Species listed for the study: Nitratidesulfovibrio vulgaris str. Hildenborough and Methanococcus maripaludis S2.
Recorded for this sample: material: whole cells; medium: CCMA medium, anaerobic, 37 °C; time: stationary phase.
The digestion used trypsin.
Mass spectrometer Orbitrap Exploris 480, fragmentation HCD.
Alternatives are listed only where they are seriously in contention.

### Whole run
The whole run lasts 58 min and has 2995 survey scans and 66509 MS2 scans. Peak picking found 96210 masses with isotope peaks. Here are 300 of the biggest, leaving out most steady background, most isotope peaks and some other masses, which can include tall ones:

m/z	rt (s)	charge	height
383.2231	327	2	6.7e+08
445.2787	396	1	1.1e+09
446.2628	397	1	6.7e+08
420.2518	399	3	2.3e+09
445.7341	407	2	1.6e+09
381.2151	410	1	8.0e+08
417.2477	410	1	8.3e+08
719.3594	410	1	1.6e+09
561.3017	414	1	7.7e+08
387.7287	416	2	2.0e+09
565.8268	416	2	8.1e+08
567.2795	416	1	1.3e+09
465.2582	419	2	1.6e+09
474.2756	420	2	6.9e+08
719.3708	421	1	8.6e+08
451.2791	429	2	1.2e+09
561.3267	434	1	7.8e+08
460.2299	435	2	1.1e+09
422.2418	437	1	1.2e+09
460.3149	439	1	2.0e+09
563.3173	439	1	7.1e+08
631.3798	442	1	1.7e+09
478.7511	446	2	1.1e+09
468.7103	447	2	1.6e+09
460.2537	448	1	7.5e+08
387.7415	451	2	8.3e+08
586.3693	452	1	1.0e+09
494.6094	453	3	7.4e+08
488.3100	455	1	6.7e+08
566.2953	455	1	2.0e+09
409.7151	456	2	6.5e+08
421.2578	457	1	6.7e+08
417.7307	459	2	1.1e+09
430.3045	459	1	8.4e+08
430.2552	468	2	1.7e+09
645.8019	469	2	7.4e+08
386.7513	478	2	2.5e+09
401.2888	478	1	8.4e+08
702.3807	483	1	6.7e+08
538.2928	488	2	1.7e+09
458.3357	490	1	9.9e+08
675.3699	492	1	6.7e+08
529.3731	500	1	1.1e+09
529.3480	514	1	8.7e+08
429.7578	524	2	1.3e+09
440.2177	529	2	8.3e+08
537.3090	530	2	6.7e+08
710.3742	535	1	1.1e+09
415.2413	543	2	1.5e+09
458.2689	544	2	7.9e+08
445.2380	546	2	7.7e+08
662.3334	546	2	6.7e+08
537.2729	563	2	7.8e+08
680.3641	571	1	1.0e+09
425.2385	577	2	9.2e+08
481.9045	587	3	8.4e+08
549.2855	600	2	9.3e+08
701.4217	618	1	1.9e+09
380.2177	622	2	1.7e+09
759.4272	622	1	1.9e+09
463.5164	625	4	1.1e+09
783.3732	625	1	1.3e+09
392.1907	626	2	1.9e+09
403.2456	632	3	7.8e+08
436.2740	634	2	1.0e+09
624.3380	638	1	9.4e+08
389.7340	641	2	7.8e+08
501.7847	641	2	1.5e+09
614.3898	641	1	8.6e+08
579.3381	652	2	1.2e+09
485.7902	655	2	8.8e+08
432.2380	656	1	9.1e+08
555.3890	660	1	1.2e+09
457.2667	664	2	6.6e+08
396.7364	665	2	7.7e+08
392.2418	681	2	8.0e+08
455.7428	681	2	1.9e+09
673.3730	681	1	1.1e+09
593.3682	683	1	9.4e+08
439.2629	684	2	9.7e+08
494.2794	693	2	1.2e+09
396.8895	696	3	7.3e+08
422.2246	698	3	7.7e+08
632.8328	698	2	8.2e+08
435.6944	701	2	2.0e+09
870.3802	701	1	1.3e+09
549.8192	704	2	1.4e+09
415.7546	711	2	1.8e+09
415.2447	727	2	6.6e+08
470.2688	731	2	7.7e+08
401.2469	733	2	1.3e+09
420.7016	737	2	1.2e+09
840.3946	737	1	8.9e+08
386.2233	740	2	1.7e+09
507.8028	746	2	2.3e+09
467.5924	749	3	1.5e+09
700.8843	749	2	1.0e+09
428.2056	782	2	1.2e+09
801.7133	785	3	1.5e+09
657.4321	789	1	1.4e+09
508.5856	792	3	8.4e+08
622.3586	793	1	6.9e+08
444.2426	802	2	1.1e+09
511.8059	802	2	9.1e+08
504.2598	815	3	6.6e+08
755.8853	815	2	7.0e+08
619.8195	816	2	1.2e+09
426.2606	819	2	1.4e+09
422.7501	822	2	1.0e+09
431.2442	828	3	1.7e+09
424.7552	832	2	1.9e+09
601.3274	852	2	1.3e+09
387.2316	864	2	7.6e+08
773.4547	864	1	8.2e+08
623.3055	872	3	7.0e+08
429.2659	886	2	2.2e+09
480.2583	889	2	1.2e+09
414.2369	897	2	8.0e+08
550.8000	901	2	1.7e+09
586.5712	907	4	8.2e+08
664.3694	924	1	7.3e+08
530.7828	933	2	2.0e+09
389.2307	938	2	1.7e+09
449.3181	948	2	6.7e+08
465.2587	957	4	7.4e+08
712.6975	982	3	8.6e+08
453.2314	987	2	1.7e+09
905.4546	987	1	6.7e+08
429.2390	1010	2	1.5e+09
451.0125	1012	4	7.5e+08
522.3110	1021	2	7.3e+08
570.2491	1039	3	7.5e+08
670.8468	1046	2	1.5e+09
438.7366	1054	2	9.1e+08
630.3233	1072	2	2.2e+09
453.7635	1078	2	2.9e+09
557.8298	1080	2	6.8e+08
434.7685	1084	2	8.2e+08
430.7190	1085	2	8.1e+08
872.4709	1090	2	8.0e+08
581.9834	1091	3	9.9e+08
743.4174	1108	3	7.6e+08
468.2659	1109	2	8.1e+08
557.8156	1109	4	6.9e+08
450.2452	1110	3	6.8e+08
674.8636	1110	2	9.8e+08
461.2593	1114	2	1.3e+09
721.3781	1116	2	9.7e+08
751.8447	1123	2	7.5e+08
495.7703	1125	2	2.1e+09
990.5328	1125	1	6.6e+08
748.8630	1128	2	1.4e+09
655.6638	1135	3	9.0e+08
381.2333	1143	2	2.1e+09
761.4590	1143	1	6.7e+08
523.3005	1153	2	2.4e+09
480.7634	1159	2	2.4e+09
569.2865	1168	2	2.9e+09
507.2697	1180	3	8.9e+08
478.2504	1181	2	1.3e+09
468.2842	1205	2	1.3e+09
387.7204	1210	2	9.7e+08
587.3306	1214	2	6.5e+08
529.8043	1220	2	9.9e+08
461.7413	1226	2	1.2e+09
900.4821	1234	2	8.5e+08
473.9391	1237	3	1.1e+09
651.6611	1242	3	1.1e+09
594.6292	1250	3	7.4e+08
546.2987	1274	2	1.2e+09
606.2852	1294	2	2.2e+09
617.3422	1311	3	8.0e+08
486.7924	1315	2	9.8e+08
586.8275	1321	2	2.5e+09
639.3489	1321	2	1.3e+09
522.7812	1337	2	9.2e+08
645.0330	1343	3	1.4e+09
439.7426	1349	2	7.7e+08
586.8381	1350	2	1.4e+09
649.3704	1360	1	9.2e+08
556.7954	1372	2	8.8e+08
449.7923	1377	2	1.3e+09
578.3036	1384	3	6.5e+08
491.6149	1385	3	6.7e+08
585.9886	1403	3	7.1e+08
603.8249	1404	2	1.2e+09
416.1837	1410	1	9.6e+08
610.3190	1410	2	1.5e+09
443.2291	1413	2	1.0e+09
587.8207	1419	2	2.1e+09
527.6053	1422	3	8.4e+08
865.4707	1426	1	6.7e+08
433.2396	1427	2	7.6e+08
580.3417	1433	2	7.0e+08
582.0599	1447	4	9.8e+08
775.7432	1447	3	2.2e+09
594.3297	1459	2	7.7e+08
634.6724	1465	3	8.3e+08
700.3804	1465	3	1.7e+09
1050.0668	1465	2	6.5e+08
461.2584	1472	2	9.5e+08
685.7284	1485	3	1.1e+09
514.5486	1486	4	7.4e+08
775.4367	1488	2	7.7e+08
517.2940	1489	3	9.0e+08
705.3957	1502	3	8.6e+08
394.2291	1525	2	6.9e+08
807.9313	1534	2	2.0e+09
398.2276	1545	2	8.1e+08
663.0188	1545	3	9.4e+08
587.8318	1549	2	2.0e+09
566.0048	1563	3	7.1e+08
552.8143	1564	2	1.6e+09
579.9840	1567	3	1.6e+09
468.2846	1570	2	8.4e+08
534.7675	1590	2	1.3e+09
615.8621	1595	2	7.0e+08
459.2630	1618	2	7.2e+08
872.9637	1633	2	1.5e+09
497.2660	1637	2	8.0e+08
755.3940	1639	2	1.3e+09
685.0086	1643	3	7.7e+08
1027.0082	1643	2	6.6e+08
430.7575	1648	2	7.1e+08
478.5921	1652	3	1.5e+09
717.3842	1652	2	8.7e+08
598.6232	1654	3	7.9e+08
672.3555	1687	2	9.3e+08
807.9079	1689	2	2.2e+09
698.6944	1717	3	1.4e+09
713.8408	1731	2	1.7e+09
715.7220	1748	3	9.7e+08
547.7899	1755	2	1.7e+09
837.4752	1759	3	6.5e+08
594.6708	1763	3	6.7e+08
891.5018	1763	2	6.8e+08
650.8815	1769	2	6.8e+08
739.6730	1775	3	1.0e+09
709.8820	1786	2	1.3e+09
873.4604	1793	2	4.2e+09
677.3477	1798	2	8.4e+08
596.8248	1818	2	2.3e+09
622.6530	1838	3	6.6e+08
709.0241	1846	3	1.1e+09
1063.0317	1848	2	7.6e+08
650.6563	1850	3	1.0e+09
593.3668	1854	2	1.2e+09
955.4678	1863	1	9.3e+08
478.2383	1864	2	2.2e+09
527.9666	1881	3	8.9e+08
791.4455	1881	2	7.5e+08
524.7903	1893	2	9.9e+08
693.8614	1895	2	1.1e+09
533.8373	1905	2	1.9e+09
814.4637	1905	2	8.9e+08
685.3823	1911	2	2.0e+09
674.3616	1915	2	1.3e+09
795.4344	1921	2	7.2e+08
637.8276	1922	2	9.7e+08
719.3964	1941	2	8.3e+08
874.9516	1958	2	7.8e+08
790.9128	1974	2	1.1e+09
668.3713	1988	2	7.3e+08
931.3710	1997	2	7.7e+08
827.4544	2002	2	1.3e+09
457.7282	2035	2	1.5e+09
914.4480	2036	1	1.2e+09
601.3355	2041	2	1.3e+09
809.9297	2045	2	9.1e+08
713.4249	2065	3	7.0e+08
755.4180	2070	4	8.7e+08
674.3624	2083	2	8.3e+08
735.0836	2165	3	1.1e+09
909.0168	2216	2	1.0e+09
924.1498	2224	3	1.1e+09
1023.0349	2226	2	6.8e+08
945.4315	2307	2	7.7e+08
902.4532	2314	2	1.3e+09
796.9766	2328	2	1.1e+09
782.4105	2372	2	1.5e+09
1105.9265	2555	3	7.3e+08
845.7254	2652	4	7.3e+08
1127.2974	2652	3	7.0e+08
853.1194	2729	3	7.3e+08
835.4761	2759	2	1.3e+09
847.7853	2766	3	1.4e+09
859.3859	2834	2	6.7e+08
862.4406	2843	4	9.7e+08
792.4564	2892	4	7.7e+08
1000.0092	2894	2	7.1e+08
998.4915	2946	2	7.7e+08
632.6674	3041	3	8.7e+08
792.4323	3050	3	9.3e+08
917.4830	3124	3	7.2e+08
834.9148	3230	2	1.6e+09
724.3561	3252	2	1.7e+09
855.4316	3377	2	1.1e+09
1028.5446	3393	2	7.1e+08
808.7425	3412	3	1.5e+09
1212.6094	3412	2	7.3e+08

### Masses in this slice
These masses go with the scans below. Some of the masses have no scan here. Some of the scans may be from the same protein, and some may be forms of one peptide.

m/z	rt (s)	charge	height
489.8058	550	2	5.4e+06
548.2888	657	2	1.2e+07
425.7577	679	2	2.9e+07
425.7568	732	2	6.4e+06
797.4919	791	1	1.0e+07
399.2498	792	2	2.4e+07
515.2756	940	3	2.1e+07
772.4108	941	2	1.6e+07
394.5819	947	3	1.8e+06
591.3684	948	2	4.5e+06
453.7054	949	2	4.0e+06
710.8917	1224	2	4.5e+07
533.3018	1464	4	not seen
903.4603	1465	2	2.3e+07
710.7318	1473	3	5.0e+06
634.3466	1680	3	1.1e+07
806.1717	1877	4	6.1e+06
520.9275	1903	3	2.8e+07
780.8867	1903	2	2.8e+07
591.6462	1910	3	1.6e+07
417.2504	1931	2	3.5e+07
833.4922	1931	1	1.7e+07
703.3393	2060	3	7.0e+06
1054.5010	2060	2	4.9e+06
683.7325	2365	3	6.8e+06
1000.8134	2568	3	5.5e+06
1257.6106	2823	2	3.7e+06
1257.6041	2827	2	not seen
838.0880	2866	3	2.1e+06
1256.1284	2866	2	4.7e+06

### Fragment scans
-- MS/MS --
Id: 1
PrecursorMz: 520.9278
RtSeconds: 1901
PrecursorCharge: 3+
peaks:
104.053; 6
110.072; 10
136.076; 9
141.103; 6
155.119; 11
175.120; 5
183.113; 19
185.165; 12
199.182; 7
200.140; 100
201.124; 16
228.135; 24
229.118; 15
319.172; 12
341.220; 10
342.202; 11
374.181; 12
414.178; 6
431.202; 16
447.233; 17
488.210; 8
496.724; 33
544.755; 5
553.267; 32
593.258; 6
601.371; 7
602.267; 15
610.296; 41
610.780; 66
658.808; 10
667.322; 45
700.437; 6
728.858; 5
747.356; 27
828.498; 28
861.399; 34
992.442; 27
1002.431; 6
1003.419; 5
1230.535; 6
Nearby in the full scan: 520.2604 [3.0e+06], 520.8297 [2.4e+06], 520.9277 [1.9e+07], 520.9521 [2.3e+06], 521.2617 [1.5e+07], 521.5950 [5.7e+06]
Suggested sequence: NLIDIMNHYQSGR
Confidence in the match: confident, 99%
Peak labels: 104.053 = immonium M, 110.072 = immonium H, 136.076 = immonium Y, 175.120 = y1+, 200.140 = a2+, 201.124 = internal ID-CO, 228.135 = b2+, 229.118 = internal ID, 319.172 = y3+, 341.220 = b3+, 342.202 = internal LID, 374.181 = y6++, 431.202 = y7++, 447.233 = y4+, 488.210 = y8-NH3++, 496.724 = y8++, 544.755 = y9-NH3++, 553.267 = y9++, 602.267 = y10-NH3++, 610.296 = y5+, 610.780 = y10++, 658.808 = y11-NH3++, 667.322 = y11++, 747.356 = y6+, 861.399 = y7+, 992.442 = y8+

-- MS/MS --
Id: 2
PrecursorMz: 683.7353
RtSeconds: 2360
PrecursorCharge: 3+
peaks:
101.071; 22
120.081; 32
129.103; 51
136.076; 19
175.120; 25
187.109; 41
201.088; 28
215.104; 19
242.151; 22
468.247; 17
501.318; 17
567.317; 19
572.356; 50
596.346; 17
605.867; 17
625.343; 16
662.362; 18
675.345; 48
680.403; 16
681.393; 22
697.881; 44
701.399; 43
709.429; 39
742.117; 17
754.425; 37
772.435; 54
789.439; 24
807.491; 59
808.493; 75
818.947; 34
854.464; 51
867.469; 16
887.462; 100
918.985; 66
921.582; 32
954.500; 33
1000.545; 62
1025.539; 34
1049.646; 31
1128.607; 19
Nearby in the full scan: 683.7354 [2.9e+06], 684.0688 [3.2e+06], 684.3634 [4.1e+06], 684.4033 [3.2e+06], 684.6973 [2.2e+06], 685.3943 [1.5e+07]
Suggested sequence: KLPAGEIVLQLDAEANVLR
Confidence in the match: confident, 99%
Peak labels: 101.071 = immonium Q, 175.120 = y1+, 201.088 = internal AE, 242.151 = internal LQ, 468.247 = internal PAGEI, 501.318 = y4+, 567.317 = internal PAGEIV, 572.356 = y5+, 596.346 = b6+, 701.399 = y6+, 709.429 = b7+, 754.425 = y7-H2O+, 772.435 = y7+, 808.493 = b8+, 887.462 = y8+, 921.582 = b9+, 1000.545 = y9+, 1049.646 = b10+, 1128.607 = y10+

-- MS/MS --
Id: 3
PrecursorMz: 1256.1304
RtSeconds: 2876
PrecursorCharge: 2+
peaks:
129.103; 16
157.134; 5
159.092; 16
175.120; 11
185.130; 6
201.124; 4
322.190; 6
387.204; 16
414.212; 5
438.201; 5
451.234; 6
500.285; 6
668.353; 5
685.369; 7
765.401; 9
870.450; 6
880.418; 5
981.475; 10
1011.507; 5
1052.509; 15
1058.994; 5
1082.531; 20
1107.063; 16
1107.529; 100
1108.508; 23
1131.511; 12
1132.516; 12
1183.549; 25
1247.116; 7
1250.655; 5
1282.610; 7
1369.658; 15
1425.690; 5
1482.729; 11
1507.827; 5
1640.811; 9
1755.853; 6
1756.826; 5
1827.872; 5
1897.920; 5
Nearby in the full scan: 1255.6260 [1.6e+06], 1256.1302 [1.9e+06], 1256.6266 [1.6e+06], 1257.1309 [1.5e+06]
Suggested sequence: SIWLNAADGTLSVMATDSNIEFR
Confidence in the match: fairly confident, 90%
Peak labels: 159.092 = immonium W, 175.120 = y1+, 201.124 = b2+, 322.190 = y2+, 387.204 = b3+, 451.234 = y3+, 500.285 = b4+, 668.353 = b6-NH3+, 685.369 = b6+, 765.401 = y6+, 880.418 = y7+, 981.475 = y8+, 1011.507 = b10-H2O+, 1052.509 = y9+, 1183.549 = y10+, 1247.116 = parent-H2O++, 1282.610 = y11+, 1369.658 = y12+, 1482.729 = y13+, 1640.811 = y15+, 1755.853 = y16+, 1897.920 = y18+

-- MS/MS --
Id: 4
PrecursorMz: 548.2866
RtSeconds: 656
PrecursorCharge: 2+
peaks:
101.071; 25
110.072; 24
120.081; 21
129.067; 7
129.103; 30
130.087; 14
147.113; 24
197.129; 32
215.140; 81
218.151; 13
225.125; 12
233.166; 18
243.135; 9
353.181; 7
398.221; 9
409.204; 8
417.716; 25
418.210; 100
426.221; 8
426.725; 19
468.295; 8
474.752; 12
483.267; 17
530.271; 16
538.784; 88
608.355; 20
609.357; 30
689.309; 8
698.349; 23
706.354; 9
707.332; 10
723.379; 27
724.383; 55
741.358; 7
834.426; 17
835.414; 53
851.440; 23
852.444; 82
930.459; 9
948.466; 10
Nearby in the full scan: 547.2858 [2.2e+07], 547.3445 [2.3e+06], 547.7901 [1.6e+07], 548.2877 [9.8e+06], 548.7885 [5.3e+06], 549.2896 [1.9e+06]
Suggested sequence: FLHDDLHAK
Confidence in the match: confident, 99%
Peak labels: 110.072 = immonium H, 120.081 = immonium F, 129.103 = y1-H2O+, 130.087 = y1-NH3+, 147.113 = y1+, 218.151 = y2+, 233.166 = a2+, 398.221 = b3+, 409.204 = y7-H2O++, 418.210 = y7++, 468.295 = y4+, 474.752 = y8++, 698.349 = y6+, 741.358 = b6+, 835.414 = y7+

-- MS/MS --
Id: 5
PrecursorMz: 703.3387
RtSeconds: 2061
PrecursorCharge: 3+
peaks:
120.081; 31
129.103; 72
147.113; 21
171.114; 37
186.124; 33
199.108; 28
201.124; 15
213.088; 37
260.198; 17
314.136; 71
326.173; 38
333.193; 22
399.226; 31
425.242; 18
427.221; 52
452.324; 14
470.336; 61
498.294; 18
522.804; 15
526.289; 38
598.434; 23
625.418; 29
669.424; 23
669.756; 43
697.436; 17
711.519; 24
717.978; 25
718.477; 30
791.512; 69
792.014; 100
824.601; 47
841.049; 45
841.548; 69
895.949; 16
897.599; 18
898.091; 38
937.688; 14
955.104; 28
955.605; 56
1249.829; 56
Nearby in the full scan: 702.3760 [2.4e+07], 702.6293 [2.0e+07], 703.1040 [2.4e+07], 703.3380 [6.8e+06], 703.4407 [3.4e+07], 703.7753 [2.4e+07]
Suggested sequence: EGMDALDRLQIFNSDNNR
Confidence in the match: tentative, 60%
Peak labels: 120.081 = immonium F, 895.949 = y15++
Another precursor seems to contribute: TPDLVFGKPNTILLKPLLK, charge 3, m/z 703.11; its peaks: 147.113 = y1+, 199.108 = b2+, 260.198 = y2+, 314.136 = b3+, 427.221 = b4+, 470.336 = y4+, 526.289 = b5+, 824.601 = y7+, 1249.829 = y11+

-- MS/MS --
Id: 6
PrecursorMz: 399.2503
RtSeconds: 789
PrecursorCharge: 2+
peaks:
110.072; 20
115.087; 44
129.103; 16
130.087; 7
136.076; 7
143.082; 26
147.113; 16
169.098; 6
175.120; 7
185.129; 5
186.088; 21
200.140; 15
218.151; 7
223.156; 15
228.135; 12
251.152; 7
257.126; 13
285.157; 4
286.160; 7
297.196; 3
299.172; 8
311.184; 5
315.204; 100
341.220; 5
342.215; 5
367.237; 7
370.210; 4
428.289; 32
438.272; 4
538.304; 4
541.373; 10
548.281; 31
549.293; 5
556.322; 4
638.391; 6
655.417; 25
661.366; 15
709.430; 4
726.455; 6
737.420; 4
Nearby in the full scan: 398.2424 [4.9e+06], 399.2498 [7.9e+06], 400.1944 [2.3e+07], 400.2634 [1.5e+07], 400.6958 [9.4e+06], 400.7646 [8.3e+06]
Suggested sequence: AANIIPAK
Confidence in the match: confident, 99%
Peak labels: 115.087 = a2+, 129.103 = y1-H2O+, 130.087 = y1-NH3+, 143.082 = b2+, 147.113 = y1+, 169.098 = internal PA, 186.088 = internal AN, 200.140 = y2-H2O+, 218.151 = y2+, 228.135 = internal NI, 257.126 = b3+, 297.196 = y3-H2O+, 299.172 = internal ANI, 315.204 = y3+, 341.220 = internal NII, 342.215 = a4+, 370.210 = b4+, 428.289 = y4+, 438.272 = internal NIIP, 541.373 = y5+, 638.391 = y6-NH3+, 655.417 = y6+, 709.430 = y7-NH3+, 726.455 = y7+

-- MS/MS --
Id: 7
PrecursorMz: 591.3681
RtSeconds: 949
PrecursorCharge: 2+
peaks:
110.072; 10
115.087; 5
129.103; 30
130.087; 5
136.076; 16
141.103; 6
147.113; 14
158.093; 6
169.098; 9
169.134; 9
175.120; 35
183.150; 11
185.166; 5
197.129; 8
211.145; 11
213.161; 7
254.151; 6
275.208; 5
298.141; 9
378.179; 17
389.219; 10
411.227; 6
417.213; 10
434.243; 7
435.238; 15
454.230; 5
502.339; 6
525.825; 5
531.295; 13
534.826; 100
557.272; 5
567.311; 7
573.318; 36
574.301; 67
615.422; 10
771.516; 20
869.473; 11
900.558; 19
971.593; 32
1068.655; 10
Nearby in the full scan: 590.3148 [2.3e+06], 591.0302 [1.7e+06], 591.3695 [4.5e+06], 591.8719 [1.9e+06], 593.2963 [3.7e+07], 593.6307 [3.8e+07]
Suggested sequence: LPAEGVLVQKK
Confidence in the match: confident, 99%
Peak labels: 129.103 = y1-H2O+, 130.087 = y1-NH3+, 141.103 = internal PA-CO, 147.113 = y1+, 169.098 = internal PA, 183.150 = a2+, 185.166 = internal VL-CO, 211.145 = b2+, 213.161 = internal VL, 275.208 = y2+, 298.141 = internal PAE, 411.227 = b4+, 454.230 = internal PAEGV, 502.339 = y4+, 525.825 = y10-H2O++, 534.826 = y10++, 567.311 = b6+, 615.422 = y5+, 771.516 = y7+, 900.558 = y8+, 971.593 = y9+, 1068.655 = y10+

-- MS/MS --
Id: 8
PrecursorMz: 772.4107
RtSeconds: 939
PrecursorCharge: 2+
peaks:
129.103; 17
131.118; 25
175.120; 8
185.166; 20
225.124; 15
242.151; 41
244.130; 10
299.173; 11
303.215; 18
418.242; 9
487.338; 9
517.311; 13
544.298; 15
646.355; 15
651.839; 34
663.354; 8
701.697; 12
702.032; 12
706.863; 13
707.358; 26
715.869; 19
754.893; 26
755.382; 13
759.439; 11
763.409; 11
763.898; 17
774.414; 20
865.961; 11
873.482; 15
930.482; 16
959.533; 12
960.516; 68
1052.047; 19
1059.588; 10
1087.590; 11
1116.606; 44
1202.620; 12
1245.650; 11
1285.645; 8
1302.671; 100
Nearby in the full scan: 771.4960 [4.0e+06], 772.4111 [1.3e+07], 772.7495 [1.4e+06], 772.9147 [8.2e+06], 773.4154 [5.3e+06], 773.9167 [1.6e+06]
Suggested sequence: LQGEGVSNLEVDRK
Confidence in the match: confident, 99%
Peak labels: 129.103 = y1-H2O+, 225.124 = b2-NH3+, 242.151 = b2+, 244.130 = internal GVS, 299.173 = b3+, 303.215 = y2+, 418.242 = y3+, 517.311 = y4+, 646.355 = y5+, 651.839 = y12++, 706.863 = y13-H2O++, 707.358 = y13-NH3++, 715.869 = y13++, 759.439 = y6+, 763.409 = parent-H2O++, 763.898 = parent-NH3++, 873.482 = y7+, 960.516 = y8+, 1059.588 = y9+, 1116.606 = y10+, 1245.650 = y11+, 1285.645 = y12-NH3+, 1302.671 = y12+

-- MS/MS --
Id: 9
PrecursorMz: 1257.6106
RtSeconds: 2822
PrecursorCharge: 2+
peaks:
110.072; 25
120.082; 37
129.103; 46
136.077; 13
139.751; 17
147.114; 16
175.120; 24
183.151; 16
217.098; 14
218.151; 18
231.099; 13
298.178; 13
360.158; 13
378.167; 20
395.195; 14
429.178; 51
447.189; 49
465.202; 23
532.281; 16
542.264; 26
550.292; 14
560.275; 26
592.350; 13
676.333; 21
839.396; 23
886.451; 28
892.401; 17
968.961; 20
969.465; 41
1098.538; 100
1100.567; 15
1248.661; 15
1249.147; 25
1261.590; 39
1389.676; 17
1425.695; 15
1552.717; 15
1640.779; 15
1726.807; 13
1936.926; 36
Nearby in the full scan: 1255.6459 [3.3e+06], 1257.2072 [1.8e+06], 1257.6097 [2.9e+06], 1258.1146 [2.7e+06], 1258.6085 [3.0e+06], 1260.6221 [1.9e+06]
Suggested sequence: ETFSLPLSSYQYPDYMNFIAK
Confidence in the match: confident, 99%
Peak labels: 120.082 = immonium F, 129.103 = y1-H2O+, 136.077 = immonium Y, 147.114 = y1+, 218.151 = y2+, 231.099 = b2+, 298.178 = internal SLP, 360.158 = b3-H2O+, 378.167 = b3+, 447.189 = b4-H2O+, 465.202 = b4+, 560.275 = b5-H2O+, 592.350 = y5+, 676.333 = internal PLSSYQ, 886.451 = y7+, 968.961 = y16++, 969.465 = y16++ 13C, 1098.538 = y9+, 1261.590 = y10+, 1389.676 = y11+, 1552.717 = y12+, 1726.807 = y14+, 1936.926 = y16+

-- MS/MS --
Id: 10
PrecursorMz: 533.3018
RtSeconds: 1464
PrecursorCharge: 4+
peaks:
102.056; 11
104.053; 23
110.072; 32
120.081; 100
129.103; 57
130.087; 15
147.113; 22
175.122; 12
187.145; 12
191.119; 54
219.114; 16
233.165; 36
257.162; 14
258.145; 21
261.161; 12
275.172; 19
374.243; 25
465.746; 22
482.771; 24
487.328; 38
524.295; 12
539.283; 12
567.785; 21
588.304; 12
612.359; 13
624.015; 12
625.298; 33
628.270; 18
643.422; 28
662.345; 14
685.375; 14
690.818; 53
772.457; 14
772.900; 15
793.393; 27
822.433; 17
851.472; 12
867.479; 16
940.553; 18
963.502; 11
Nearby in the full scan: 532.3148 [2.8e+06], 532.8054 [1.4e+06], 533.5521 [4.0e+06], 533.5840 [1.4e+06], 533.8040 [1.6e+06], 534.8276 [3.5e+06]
Suggested sequence: FLHDDLHAKLPAEGVLVQK
Confidence in the match: confident, 99%
Peak labels: 102.056 = immonium E, 110.072 = immonium H, 120.081 = immonium F, 129.103 = y1-H2O+, 130.087 = y1-NH3+, 147.113 = y1+, 233.165 = a2+, 257.162 = y2-H2O+, 258.145 = y2-NH3+, 261.161 = b2+, 275.172 = y2+, 374.243 = y3+, 487.328 = y4+, 539.283 = b9++, 624.015 = y17+++, 628.270 = b5+, 643.422 = y6+, 772.457 = y7+, 772.900 = b14++, 822.433 = b15++, 940.553 = y9+

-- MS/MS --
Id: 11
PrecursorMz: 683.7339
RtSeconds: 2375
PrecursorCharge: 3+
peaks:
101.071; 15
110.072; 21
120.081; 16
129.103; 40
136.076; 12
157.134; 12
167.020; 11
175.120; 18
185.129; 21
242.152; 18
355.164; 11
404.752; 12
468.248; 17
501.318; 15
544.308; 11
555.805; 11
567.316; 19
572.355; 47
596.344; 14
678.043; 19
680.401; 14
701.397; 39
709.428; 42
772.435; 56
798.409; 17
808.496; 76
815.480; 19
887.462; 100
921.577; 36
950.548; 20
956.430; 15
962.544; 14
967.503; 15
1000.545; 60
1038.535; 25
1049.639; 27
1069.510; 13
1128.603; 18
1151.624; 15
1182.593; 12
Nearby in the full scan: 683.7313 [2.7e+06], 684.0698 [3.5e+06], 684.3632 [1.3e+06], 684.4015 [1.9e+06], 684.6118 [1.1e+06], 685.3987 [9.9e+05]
Same precursor as scan 2 and at about the same time. Shared peaks include that scan's y1+, y4+, y5+, y6+, y7+, y8+, y9+ and y10+.
Suggested sequence: KLPAGEIVLQLDAEANVLR
Confidence in the match: confident, 99%
Peak labels: 101.071 = immonium Q, 175.120 = y1+, 242.152 = internal LQ, 355.164 = internal PAGE, 404.752 = b8++, 468.248 = internal PAGEI, 501.318 = y4+, 555.805 = y10-H2O++, 567.316 = internal PAGEIV, 572.355 = y5+, 596.344 = b6+, 701.397 = y6+, 709.428 = b7+, 772.435 = y7+, 808.496 = b8+, 887.462 = y8+, 921.577 = b9+, 1000.545 = y9+, 1049.639 = b10+, 1128.603 = y10+

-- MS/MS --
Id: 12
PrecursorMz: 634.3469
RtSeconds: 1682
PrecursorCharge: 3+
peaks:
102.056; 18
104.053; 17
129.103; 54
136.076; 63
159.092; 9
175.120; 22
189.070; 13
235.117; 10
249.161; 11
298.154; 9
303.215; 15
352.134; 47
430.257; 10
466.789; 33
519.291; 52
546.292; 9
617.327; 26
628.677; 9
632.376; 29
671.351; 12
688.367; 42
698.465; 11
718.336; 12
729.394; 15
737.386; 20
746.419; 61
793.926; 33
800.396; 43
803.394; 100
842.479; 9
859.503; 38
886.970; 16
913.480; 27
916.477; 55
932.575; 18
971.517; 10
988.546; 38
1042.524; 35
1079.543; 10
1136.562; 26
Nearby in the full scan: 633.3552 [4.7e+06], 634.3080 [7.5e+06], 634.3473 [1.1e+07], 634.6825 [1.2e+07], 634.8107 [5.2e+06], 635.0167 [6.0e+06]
Suggested sequence: KWLGADEIELNISEKR
Confidence in the match: confident, 99%
Peak labels: 102.056 = immonium E, 159.092 = immonium W, 175.120 = y1+, 298.154 = b2-NH3+, 303.215 = y2+, 430.257 = y7++, 519.291 = y4+, 632.376 = y5+, 671.351 = b6+, 729.394 = y6-NH3+, 737.386 = y13++, 746.419 = y6+, 793.926 = y14++, 800.396 = b7+, 842.479 = y7-NH3+, 859.503 = y7+, 886.970 = y15++, 913.480 = b8+, 971.517 = y8-NH3+, 988.546 = y8+, 1042.524 = b9+
Another precursor seems to contribute: MGYIDAAELER, charge 2, m/z 634.31; its peaks: 189.070 = b2+, 352.134 = b3+, 546.292 = y4+, 617.327 = y5+, 688.367 = y6+, 803.394 = y7+, 916.477 = y8+, 1079.543 = y9+, 1136.562 = y10+

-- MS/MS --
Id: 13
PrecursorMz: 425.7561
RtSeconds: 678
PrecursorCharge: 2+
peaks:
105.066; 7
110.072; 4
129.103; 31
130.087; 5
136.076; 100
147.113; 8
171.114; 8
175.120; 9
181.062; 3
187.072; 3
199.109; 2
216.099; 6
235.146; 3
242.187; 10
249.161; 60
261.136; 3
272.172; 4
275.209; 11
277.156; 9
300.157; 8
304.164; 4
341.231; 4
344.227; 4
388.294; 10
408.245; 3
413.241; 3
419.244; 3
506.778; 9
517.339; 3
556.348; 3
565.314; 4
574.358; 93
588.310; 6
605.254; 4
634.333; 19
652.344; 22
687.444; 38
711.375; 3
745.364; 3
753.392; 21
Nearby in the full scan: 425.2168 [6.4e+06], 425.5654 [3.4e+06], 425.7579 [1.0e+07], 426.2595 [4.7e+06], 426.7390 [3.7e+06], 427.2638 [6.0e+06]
Suggested sequence: YLGELKK
Confidence in the match: confident, 98%
Peak labels: 129.103 = y1-H2O+, 130.087 = y1-NH3+, 136.076 = immonium Y, 147.113 = y1+, 171.114 = internal LG, 187.072 = internal GE, 242.187 = internal LK, 249.161 = a2+, 275.209 = y2+, 277.156 = b2+, 300.157 = internal LGE, 344.227 = y6++, 388.294 = y3+, 413.241 = internal LGEL, 517.339 = y4+, 556.348 = y5-H2O+, 574.358 = y5+, 687.444 = y6+

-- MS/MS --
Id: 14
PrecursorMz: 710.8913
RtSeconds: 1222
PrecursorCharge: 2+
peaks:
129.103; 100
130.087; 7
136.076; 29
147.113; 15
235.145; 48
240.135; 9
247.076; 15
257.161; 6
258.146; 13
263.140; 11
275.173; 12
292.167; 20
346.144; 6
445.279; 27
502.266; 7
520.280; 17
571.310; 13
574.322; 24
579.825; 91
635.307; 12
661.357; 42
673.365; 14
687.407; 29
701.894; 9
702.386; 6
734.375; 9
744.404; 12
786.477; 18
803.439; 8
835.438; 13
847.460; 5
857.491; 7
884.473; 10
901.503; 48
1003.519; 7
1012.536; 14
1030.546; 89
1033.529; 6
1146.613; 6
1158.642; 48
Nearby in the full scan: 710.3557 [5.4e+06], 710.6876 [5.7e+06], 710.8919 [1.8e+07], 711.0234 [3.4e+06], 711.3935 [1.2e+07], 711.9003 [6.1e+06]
Suggested sequence: VYKEDVIEGLQK
Confidence in the match: confident, 99%
Peak labels: 129.103 = y1-H2O+, 130.087 = y1-NH3+, 136.076 = immonium Y, 147.113 = y1+, 235.145 = a2+, 257.161 = y2-H2O+, 258.146 = y2-NH3+, 263.140 = b2+, 275.173 = y2+, 292.167 = internal YK, 445.279 = y4+, 502.266 = b4-H2O+, 520.280 = b4+, 571.310 = y10-NH3++, 574.322 = y5+, 579.825 = y10++, 635.307 = b5+, 661.357 = y11++, 687.407 = y6+, 734.375 = b6+, 786.477 = y7+, 847.460 = b7+, 884.473 = y8-NH3+, 901.503 = y8+, 1012.536 = y9-H2O+, 1030.546 = y9+, 1033.529 = b9+, 1146.613 = b10+, 1158.642 = y10+
Another precursor seems to contribute: MDVNPPDKM[Oxidation]VELAGNAGQVK, charge 3, m/z 710.35; its peaks: 247.076 = b2+, 346.144 = b3+, 673.365 = y7+, 744.404 = y8+, 857.491 = y9+

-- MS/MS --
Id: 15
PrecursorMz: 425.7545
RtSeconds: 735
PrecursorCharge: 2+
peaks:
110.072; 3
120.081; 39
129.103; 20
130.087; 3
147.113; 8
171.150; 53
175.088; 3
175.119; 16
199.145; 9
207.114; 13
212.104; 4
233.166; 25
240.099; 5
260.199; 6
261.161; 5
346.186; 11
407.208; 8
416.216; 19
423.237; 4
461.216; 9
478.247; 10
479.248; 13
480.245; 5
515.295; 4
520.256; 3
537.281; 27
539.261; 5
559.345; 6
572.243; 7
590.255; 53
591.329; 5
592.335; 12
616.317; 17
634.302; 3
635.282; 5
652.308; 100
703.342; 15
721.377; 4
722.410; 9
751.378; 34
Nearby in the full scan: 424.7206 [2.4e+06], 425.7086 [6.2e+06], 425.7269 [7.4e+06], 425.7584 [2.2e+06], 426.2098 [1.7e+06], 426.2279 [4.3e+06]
Suggested sequence: KYLGELK
Confidence in the match: leaning, 65%
Peak labels: 129.103 = y1-H2O+, 130.087 = y1-NH3+, 147.113 = y1+, 260.199 = y2+, 559.345 = y5+, 722.410 = y6+

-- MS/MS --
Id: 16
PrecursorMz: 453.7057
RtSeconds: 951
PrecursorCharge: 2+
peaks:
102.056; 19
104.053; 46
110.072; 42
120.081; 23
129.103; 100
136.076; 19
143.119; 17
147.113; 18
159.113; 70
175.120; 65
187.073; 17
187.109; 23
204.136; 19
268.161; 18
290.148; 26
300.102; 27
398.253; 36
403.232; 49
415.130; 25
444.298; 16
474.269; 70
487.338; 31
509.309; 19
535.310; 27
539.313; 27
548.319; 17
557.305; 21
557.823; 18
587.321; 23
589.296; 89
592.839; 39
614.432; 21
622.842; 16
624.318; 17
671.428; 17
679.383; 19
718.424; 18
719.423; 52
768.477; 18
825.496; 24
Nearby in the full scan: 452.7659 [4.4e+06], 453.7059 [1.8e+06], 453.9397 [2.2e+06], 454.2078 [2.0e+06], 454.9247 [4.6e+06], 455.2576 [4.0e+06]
Suggested sequence: EGMDALDR
Confidence in the match: confident, 99%
Peak labels: 102.056 = a1+, 104.053 = immonium M, 175.120 = y1+, 187.073 = b2+, 290.148 = y2+, 300.102 = b3-H2O+, 403.232 = y3+, 415.130 = b4-H2O+, 474.269 = y4+, 589.296 = y5+

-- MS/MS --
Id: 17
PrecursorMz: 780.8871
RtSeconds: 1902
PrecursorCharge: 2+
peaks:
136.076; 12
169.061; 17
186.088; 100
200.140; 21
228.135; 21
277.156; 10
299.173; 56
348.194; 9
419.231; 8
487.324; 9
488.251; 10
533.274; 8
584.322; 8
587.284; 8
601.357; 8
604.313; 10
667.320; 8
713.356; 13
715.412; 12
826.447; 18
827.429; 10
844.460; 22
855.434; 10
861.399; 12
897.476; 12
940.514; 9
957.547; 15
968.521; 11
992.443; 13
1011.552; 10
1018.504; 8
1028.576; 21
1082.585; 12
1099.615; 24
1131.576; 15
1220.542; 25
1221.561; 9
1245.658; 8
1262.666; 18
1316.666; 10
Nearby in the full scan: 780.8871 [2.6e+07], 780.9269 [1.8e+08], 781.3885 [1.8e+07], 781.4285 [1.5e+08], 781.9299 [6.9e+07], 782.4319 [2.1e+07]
The same neutral mass as scan 1, in a different charge state and at about the same time. Shared peaks include scan 1's b2+, y7+, y8+ and y11++.
Suggested sequence: NLIDIMNHYQSGR
Confidence in the match: fairly confident, 90%
Peak labels: 136.076 = immonium Y, 200.140 = a2+, 228.135 = b2+, 667.320 = y11++, 861.399 = y7+, 992.443 = y8+, 1220.542 = y10+

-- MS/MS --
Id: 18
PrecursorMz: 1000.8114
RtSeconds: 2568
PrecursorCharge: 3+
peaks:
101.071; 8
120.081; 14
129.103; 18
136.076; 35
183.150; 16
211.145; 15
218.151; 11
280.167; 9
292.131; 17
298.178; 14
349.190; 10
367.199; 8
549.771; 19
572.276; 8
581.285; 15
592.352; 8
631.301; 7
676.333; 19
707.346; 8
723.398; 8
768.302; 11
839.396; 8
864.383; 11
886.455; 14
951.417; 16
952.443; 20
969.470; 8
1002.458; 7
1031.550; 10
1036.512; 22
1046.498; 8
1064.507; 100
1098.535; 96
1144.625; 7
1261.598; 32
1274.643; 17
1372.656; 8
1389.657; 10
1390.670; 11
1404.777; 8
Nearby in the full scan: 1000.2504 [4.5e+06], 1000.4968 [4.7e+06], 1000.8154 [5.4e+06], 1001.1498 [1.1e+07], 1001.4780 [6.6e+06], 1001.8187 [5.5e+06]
Compared with scan 9, the neutral mass is about 486.21 Da heavier. Shared peaks include scan 9's y2+, y5+, y7+, y9+, y10+ and y11+. Moved by the same mass: that scan's b3+ to 864.383 (b8+ here), b4+ to 951.417 (b9+ here).
Suggested sequence: TGDGRETFSLPLSSYQYPDYMNFIAK
Confidence in the match: fairly confident, 90%
Peak labels: 101.071 = immonium Q, 120.081 = immonium F, 129.103 = y1-H2O+, 136.076 = immonium Y, 183.150 = internal LP-CO, 211.145 = internal LP, 218.151 = y2+, 280.167 = internal SLP-H2O, 292.131 = internal YQ, 298.178 = internal SLP, 549.771 = y9++, 572.276 = b11-H2O++, 581.285 = b11++, 592.352 = y5+, 631.301 = y10++, 676.333 = internal PLSSYQ, 768.302 = internal PDYMNF, 864.383 = b8+, 886.455 = y7+, 951.417 = b9+, 1036.512 = a10+, 1046.498 = b10-H2O+, 1064.507 = b10+, 1098.535 = y9+, 1261.598 = y10+, 1274.643 = b12+, 1389.657 = y11+, 1390.670 = y11+ 13C

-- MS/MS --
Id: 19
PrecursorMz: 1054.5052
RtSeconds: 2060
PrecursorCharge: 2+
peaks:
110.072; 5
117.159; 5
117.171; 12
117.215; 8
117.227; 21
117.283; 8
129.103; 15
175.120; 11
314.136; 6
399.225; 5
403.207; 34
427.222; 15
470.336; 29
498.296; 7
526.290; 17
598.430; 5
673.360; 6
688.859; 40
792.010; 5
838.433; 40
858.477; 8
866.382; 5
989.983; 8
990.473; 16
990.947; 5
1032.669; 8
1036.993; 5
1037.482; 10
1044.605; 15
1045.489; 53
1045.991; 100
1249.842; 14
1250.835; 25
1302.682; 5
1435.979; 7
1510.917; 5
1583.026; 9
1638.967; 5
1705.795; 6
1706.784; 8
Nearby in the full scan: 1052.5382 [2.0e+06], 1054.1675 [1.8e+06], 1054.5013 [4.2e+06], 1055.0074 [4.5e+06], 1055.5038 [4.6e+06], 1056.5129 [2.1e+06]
Suggested sequence: EGMDALDRLQIFNSDNNR
Confidence in the match: fairly confident, 90%
Peak labels: 175.120 = y1+, 403.207 = y3+, 688.859 = y11++, 838.433 = y14++, 866.382 = y7+, 989.983 = y17++, 1045.489 = parent-H2O++, 1045.991 = parent-NH3++, 1705.795 = b15+
Another precursor seems to contribute: TPDLVFGKPNTILLKPLLK, charge 2, m/z 1054.16; its peaks: 314.136 = b3+, 427.222 = b4+, 470.336 = y4+, 526.290 = b5+, 598.430 = y5+, 673.360 = b6+, 858.477 = b8+

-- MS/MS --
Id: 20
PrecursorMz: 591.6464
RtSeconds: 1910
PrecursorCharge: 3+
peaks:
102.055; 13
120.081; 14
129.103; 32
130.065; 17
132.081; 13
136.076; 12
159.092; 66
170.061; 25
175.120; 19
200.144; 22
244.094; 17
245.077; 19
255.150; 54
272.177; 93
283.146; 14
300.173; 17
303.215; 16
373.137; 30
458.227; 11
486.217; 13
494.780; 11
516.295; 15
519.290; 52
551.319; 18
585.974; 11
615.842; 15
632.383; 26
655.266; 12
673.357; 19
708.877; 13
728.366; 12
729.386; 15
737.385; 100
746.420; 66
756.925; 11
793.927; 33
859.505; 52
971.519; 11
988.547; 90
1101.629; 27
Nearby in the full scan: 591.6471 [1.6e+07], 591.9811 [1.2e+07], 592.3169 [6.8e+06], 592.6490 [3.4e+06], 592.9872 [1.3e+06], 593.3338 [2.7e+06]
Relative to scan 12, the neutral mass is about 128.10 Da lighter. Recurring here: scan 12's y2+, y4+, y5+, y6+, y7+, y8+, y13++ and y14++.
Suggested sequence: WLGADEIELNISEKR
Confidence in the match: confident, 99%
Peak labels: 102.055 = immonium E, 159.092 = immonium W, 175.120 = y1+, 244.094 = internal GAD, 245.077 = internal DE, 272.177 = a2+, 300.173 = b2+, 303.215 = y2+, 373.137 = internal GADE, 494.780 = y8++, 519.290 = y4+, 551.319 = y9++, 585.974 = parent-NH3+++, 615.842 = y10++, 632.383 = y5+, 673.357 = y11++, 708.877 = y12++, 729.386 = y6-NH3+, 737.385 = y13++, 746.420 = y6+, 793.927 = y14++, 859.505 = y7+, 971.519 = y8-NH3+, 988.547 = y8+, 1101.629 = y9+

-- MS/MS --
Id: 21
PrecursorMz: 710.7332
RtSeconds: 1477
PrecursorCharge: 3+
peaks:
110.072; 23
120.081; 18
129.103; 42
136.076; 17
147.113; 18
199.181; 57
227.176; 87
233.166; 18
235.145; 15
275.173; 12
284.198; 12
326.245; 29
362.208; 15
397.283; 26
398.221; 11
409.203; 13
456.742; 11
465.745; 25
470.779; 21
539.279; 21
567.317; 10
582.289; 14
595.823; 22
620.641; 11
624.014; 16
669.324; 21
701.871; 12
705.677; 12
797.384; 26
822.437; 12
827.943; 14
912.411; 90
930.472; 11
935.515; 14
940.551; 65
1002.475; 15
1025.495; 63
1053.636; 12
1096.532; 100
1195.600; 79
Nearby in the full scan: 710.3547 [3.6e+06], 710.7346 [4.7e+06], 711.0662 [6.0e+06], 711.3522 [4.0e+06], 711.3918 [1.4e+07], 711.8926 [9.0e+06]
The same neutral mass as scan 10, in a different charge state and at about the same time. The peaks in common include scan 10's b9++, b15++, y1+, y2+, y9+ and y17+++.
Suggested sequence: FLHDDLHAKLPAEGVLVQK
Confidence in the match: fairly confident, 90%
Peak labels: 110.072 = immonium H, 120.081 = immonium F, 129.103 = y1-H2O+, 147.113 = y1+, 233.166 = a2+, 275.173 = y2+, 398.221 = b3+, 470.779 = y9++, 539.279 = b9++, 567.317 = internal PAEGVL, 595.823 = b10++, 624.014 = y17+++, 822.437 = b15++, 935.515 = y17++, 940.551 = y9+, 1053.636 = y10+
Another precursor seems to contribute: ILVAIDQSGYSQK, charge 2, m/z 711.39; its peaks: 227.176 = b2+, 326.245 = b3+, 362.208 = y3+, 397.283 = b4+, 582.289 = y5+, 669.324 = y6+, 797.384 = y7+, 912.411 = y8+, 1025.495 = y9+, 1096.532 = y10+, 1195.600 = y11+

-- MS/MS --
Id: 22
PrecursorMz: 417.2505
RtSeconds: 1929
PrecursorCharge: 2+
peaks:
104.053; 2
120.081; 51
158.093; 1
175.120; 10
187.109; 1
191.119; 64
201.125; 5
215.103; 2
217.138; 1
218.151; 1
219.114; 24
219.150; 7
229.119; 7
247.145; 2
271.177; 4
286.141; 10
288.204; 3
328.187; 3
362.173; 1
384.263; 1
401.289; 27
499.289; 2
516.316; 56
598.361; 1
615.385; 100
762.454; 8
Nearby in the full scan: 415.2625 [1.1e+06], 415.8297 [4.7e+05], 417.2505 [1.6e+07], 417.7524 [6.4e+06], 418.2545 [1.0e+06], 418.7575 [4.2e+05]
Suggested sequence: AFVDLLR
Confidence in the match: confident, 99%
Peak labels: 120.081 = immonium F, 158.093 = y1-NH3+, 175.120 = y1+, 187.109 = internal VD-CO, 191.119 = a2+, 201.125 = internal DL-CO, 215.103 = internal VD, 219.114 = b2+, 219.150 = internal FV-CO, 229.119 = internal DL, 247.145 = internal FV, 271.177 = y2-NH3+, 288.204 = y2+, 328.187 = internal VDL, 362.173 = internal FVD, 384.263 = y3-NH3+, 401.289 = y3+, 499.289 = y4-NH3+, 516.316 = y4+, 598.361 = y5-NH3+, 615.385 = y5+, 762.454 = y6+

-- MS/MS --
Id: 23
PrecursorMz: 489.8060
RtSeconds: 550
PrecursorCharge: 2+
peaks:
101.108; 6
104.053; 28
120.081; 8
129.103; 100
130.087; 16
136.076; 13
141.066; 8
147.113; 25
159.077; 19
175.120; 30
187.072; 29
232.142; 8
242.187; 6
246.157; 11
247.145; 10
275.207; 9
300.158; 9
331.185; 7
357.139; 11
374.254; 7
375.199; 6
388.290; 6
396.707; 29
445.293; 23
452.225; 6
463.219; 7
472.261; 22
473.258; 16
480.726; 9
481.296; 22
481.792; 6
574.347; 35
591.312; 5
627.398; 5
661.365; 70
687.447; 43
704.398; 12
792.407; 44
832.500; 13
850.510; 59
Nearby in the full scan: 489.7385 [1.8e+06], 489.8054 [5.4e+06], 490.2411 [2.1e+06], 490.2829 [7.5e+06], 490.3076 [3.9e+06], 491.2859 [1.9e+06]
Against scan 13, this peptide measures about 128.10 Da heavier. Recurring here: scan 13's y1+, y2+, y3+, y5+ and y6+.
Suggested sequence: KYLGELKK
Confidence in the match: confident, 99%
Peak labels: 101.108 = a1+, 129.103 = y1-H2O+, 130.087 = y1-NH3+, 136.076 = immonium Y, 147.113 = y1+, 275.207 = y2+, 300.158 = internal LGE, 388.290 = y3+, 463.219 = internal YLGE, 481.296 = parent-NH3++, 574.347 = y5+, 591.312 = b5+, 687.447 = y6+, 704.398 = b6+, 832.500 = b7+, 850.510 = y7+

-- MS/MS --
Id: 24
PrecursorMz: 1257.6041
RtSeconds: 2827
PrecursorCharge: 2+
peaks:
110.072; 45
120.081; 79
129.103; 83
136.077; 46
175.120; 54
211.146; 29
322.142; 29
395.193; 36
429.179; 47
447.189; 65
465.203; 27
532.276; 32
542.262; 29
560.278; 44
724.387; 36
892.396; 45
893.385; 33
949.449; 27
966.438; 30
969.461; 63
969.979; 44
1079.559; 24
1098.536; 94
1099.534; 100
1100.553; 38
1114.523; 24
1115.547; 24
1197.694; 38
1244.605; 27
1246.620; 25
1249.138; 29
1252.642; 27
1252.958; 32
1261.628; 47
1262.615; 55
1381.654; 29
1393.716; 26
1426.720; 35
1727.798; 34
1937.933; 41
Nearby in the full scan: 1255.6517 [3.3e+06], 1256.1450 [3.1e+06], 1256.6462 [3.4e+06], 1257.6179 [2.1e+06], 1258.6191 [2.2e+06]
Suggested sequence: ETFSLPLSSYQYPDYMNFIAK
Confidence in the match: tentative, 60%
Peak labels: 120.081 = immonium F, 129.103 = y1-H2O+, 136.077 = immonium Y, 447.189 = b4-H2O+, 465.203 = b4+, 560.278 = b5-H2O+, 1098.536 = y9+, 1099.534 = y9+ 13C

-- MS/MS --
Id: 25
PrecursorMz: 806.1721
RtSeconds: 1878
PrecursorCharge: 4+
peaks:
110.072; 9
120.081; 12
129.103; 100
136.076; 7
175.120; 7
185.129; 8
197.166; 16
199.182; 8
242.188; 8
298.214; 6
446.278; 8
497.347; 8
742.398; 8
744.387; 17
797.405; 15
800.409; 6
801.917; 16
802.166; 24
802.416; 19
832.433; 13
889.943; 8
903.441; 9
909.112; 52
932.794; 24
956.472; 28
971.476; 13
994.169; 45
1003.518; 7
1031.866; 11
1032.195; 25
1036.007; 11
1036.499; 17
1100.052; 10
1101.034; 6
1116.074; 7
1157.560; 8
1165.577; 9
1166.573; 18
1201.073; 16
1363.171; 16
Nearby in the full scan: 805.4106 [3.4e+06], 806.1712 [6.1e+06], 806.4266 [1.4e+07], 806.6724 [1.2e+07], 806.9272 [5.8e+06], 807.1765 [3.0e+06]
Suggested sequence: no confident match

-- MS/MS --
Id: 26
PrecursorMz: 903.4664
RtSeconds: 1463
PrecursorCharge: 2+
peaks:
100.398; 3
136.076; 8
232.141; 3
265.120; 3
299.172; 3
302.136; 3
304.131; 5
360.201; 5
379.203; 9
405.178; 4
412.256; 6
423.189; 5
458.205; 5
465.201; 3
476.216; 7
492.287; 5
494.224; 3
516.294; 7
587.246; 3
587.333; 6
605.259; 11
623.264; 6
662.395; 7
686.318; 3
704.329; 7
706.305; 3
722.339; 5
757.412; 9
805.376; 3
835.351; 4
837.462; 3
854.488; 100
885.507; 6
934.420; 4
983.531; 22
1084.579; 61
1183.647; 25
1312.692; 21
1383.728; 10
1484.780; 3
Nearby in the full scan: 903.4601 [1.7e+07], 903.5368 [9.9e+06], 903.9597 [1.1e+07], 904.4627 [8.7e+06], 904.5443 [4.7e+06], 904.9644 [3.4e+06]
Suggested sequence: GTYTAEVTEPGLAGVQGR
Confidence in the match: confident, 99%
Peak labels: 136.076 = immonium Y, 232.141 = y2+, 265.120 = internal TY, 299.172 = internal GLAG, 302.136 = internal TAE, 304.131 = b3-H2O+, 360.201 = y3+, 405.178 = b4-H2O+, 423.189 = b4+, 465.201 = internal YTAE, 476.216 = b5-H2O+, 494.224 = b5+, 516.294 = y5+, 587.333 = y6+, 605.259 = b6-H2O+, 623.264 = b6+, 704.329 = b7-H2O+, 722.339 = b7+, 805.376 = b8-H2O+, 837.462 = y9-NH3+, 854.488 = y9+, 934.420 = b9-H2O+, 983.531 = y10+, 1084.579 = y11+, 1183.647 = y12+, 1312.692 = y13+, 1383.728 = y14+, 1484.780 = y15+

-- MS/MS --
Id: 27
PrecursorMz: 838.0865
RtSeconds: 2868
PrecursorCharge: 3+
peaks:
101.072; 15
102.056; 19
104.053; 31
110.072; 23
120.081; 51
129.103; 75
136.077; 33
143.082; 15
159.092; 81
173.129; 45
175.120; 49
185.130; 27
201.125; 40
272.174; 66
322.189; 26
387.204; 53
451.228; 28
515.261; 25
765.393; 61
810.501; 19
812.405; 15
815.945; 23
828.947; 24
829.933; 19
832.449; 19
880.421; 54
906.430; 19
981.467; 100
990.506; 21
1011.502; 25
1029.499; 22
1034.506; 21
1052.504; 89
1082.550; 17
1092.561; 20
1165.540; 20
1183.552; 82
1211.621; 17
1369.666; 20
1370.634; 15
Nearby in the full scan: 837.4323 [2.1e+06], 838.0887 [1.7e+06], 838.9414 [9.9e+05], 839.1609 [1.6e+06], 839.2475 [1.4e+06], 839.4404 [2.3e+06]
Suggested sequence: SIWLNAADGTLSVMATDSNIEFR as its M+1 isotope
Confidence in the match: confident, 99%
Peak labels: 102.056 = immonium E, 104.053 = immonium M, 120.081 = immonium F, 143.082 = internal AA, 159.092 = immonium W, 173.129 = a2+, 175.120 = y1+, 201.125 = b2+, 322.189 = y2+, 387.204 = b3+, 451.228 = y3+, 765.393 = y6+, 880.421 = y7+, 981.467 = y8+, 1011.502 = b10-H2O+, 1029.499 = b10+, 1034.506 = y9-H2O+, 1052.504 = y9+, 1165.540 = y10-H2O+, 1183.552 = y10+, 1211.621 = b12-H2O+

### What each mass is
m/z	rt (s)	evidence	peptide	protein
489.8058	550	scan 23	KYLGELKK	dnaN
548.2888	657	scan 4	FLHDDLHAK	dnaN
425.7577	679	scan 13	YLGELKK	dnaN
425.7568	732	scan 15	KYLGELK (uncertain)	dnaN, if the peptide is right
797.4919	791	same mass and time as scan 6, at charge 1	AANIIPAK	dnaN
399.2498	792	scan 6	AANIIPAK	dnaN
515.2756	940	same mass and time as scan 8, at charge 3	LQGEGVSNLEVDRK	dnaN
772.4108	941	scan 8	LQGEGVSNLEVDRK	dnaN
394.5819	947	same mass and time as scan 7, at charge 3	LPAEGVLVQKK	dnaN
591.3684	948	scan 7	LPAEGVLVQKK	dnaN
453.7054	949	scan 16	EGMDALDR	dnaN
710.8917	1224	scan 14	VYKEDVIEGLQK	dnaN
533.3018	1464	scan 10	FLHDDLHAKLPAEGVLVQK	dnaN
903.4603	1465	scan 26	GTYTAEVTEPGLAGVQGR	dnaN
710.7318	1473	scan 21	FLHDDLHAKLPAEGVLVQK	dnaN
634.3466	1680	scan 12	KWLGADEIELNISEKR	dnaN
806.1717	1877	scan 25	unassigned	-
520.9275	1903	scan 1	NLIDIMNHYQSGR	dnaN
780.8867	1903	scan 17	NLIDIMNHYQSGR	dnaN
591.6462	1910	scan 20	WLGADEIELNISEKR	dnaN
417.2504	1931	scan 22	AFVDLLR	dnaN
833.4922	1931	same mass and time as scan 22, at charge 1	AFVDLLR	dnaN
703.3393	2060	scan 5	EGMDALDRLQIFNSDNNR (uncertain)	dnaN, if the peptide is right
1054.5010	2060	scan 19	EGMDALDRLQIFNSDNNR	dnaN
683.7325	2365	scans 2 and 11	KLPAGEIVLQLDAEANVLR	dnaN
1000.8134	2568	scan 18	TGDGRETFSLPLSSYQYPDYMNFIAK	dnaN
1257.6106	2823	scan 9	ETFSLPLSSYQYPDYMNFIAK	dnaN
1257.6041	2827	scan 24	ETFSLPLSSYQYPDYMNFIAK (uncertain)	dnaN, if the peptide is right
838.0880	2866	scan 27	SIWLNAADGTLSVMATDSNIEFR as its M+1 isotope	dnaN
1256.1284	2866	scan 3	SIWLNAADGTLSVMATDSNIEFR	dnaN

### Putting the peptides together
- Scans 1, 2, 3, 4, 6, 7, 8, 9, 10, 11, 12, 13, 14, 16, 17, 18, 19, 20, 21, 22, 23, 26 and 27: 19 peptides of Beta sliding clamp (dnaN, Q72G58, Nitratidesulfovibrio vulgaris). These scans cover residues 5-24, 32-98, 183-224, 229-286 and 330-342 of its 384 residues. Scans 5, 15 and 24 may belong here too.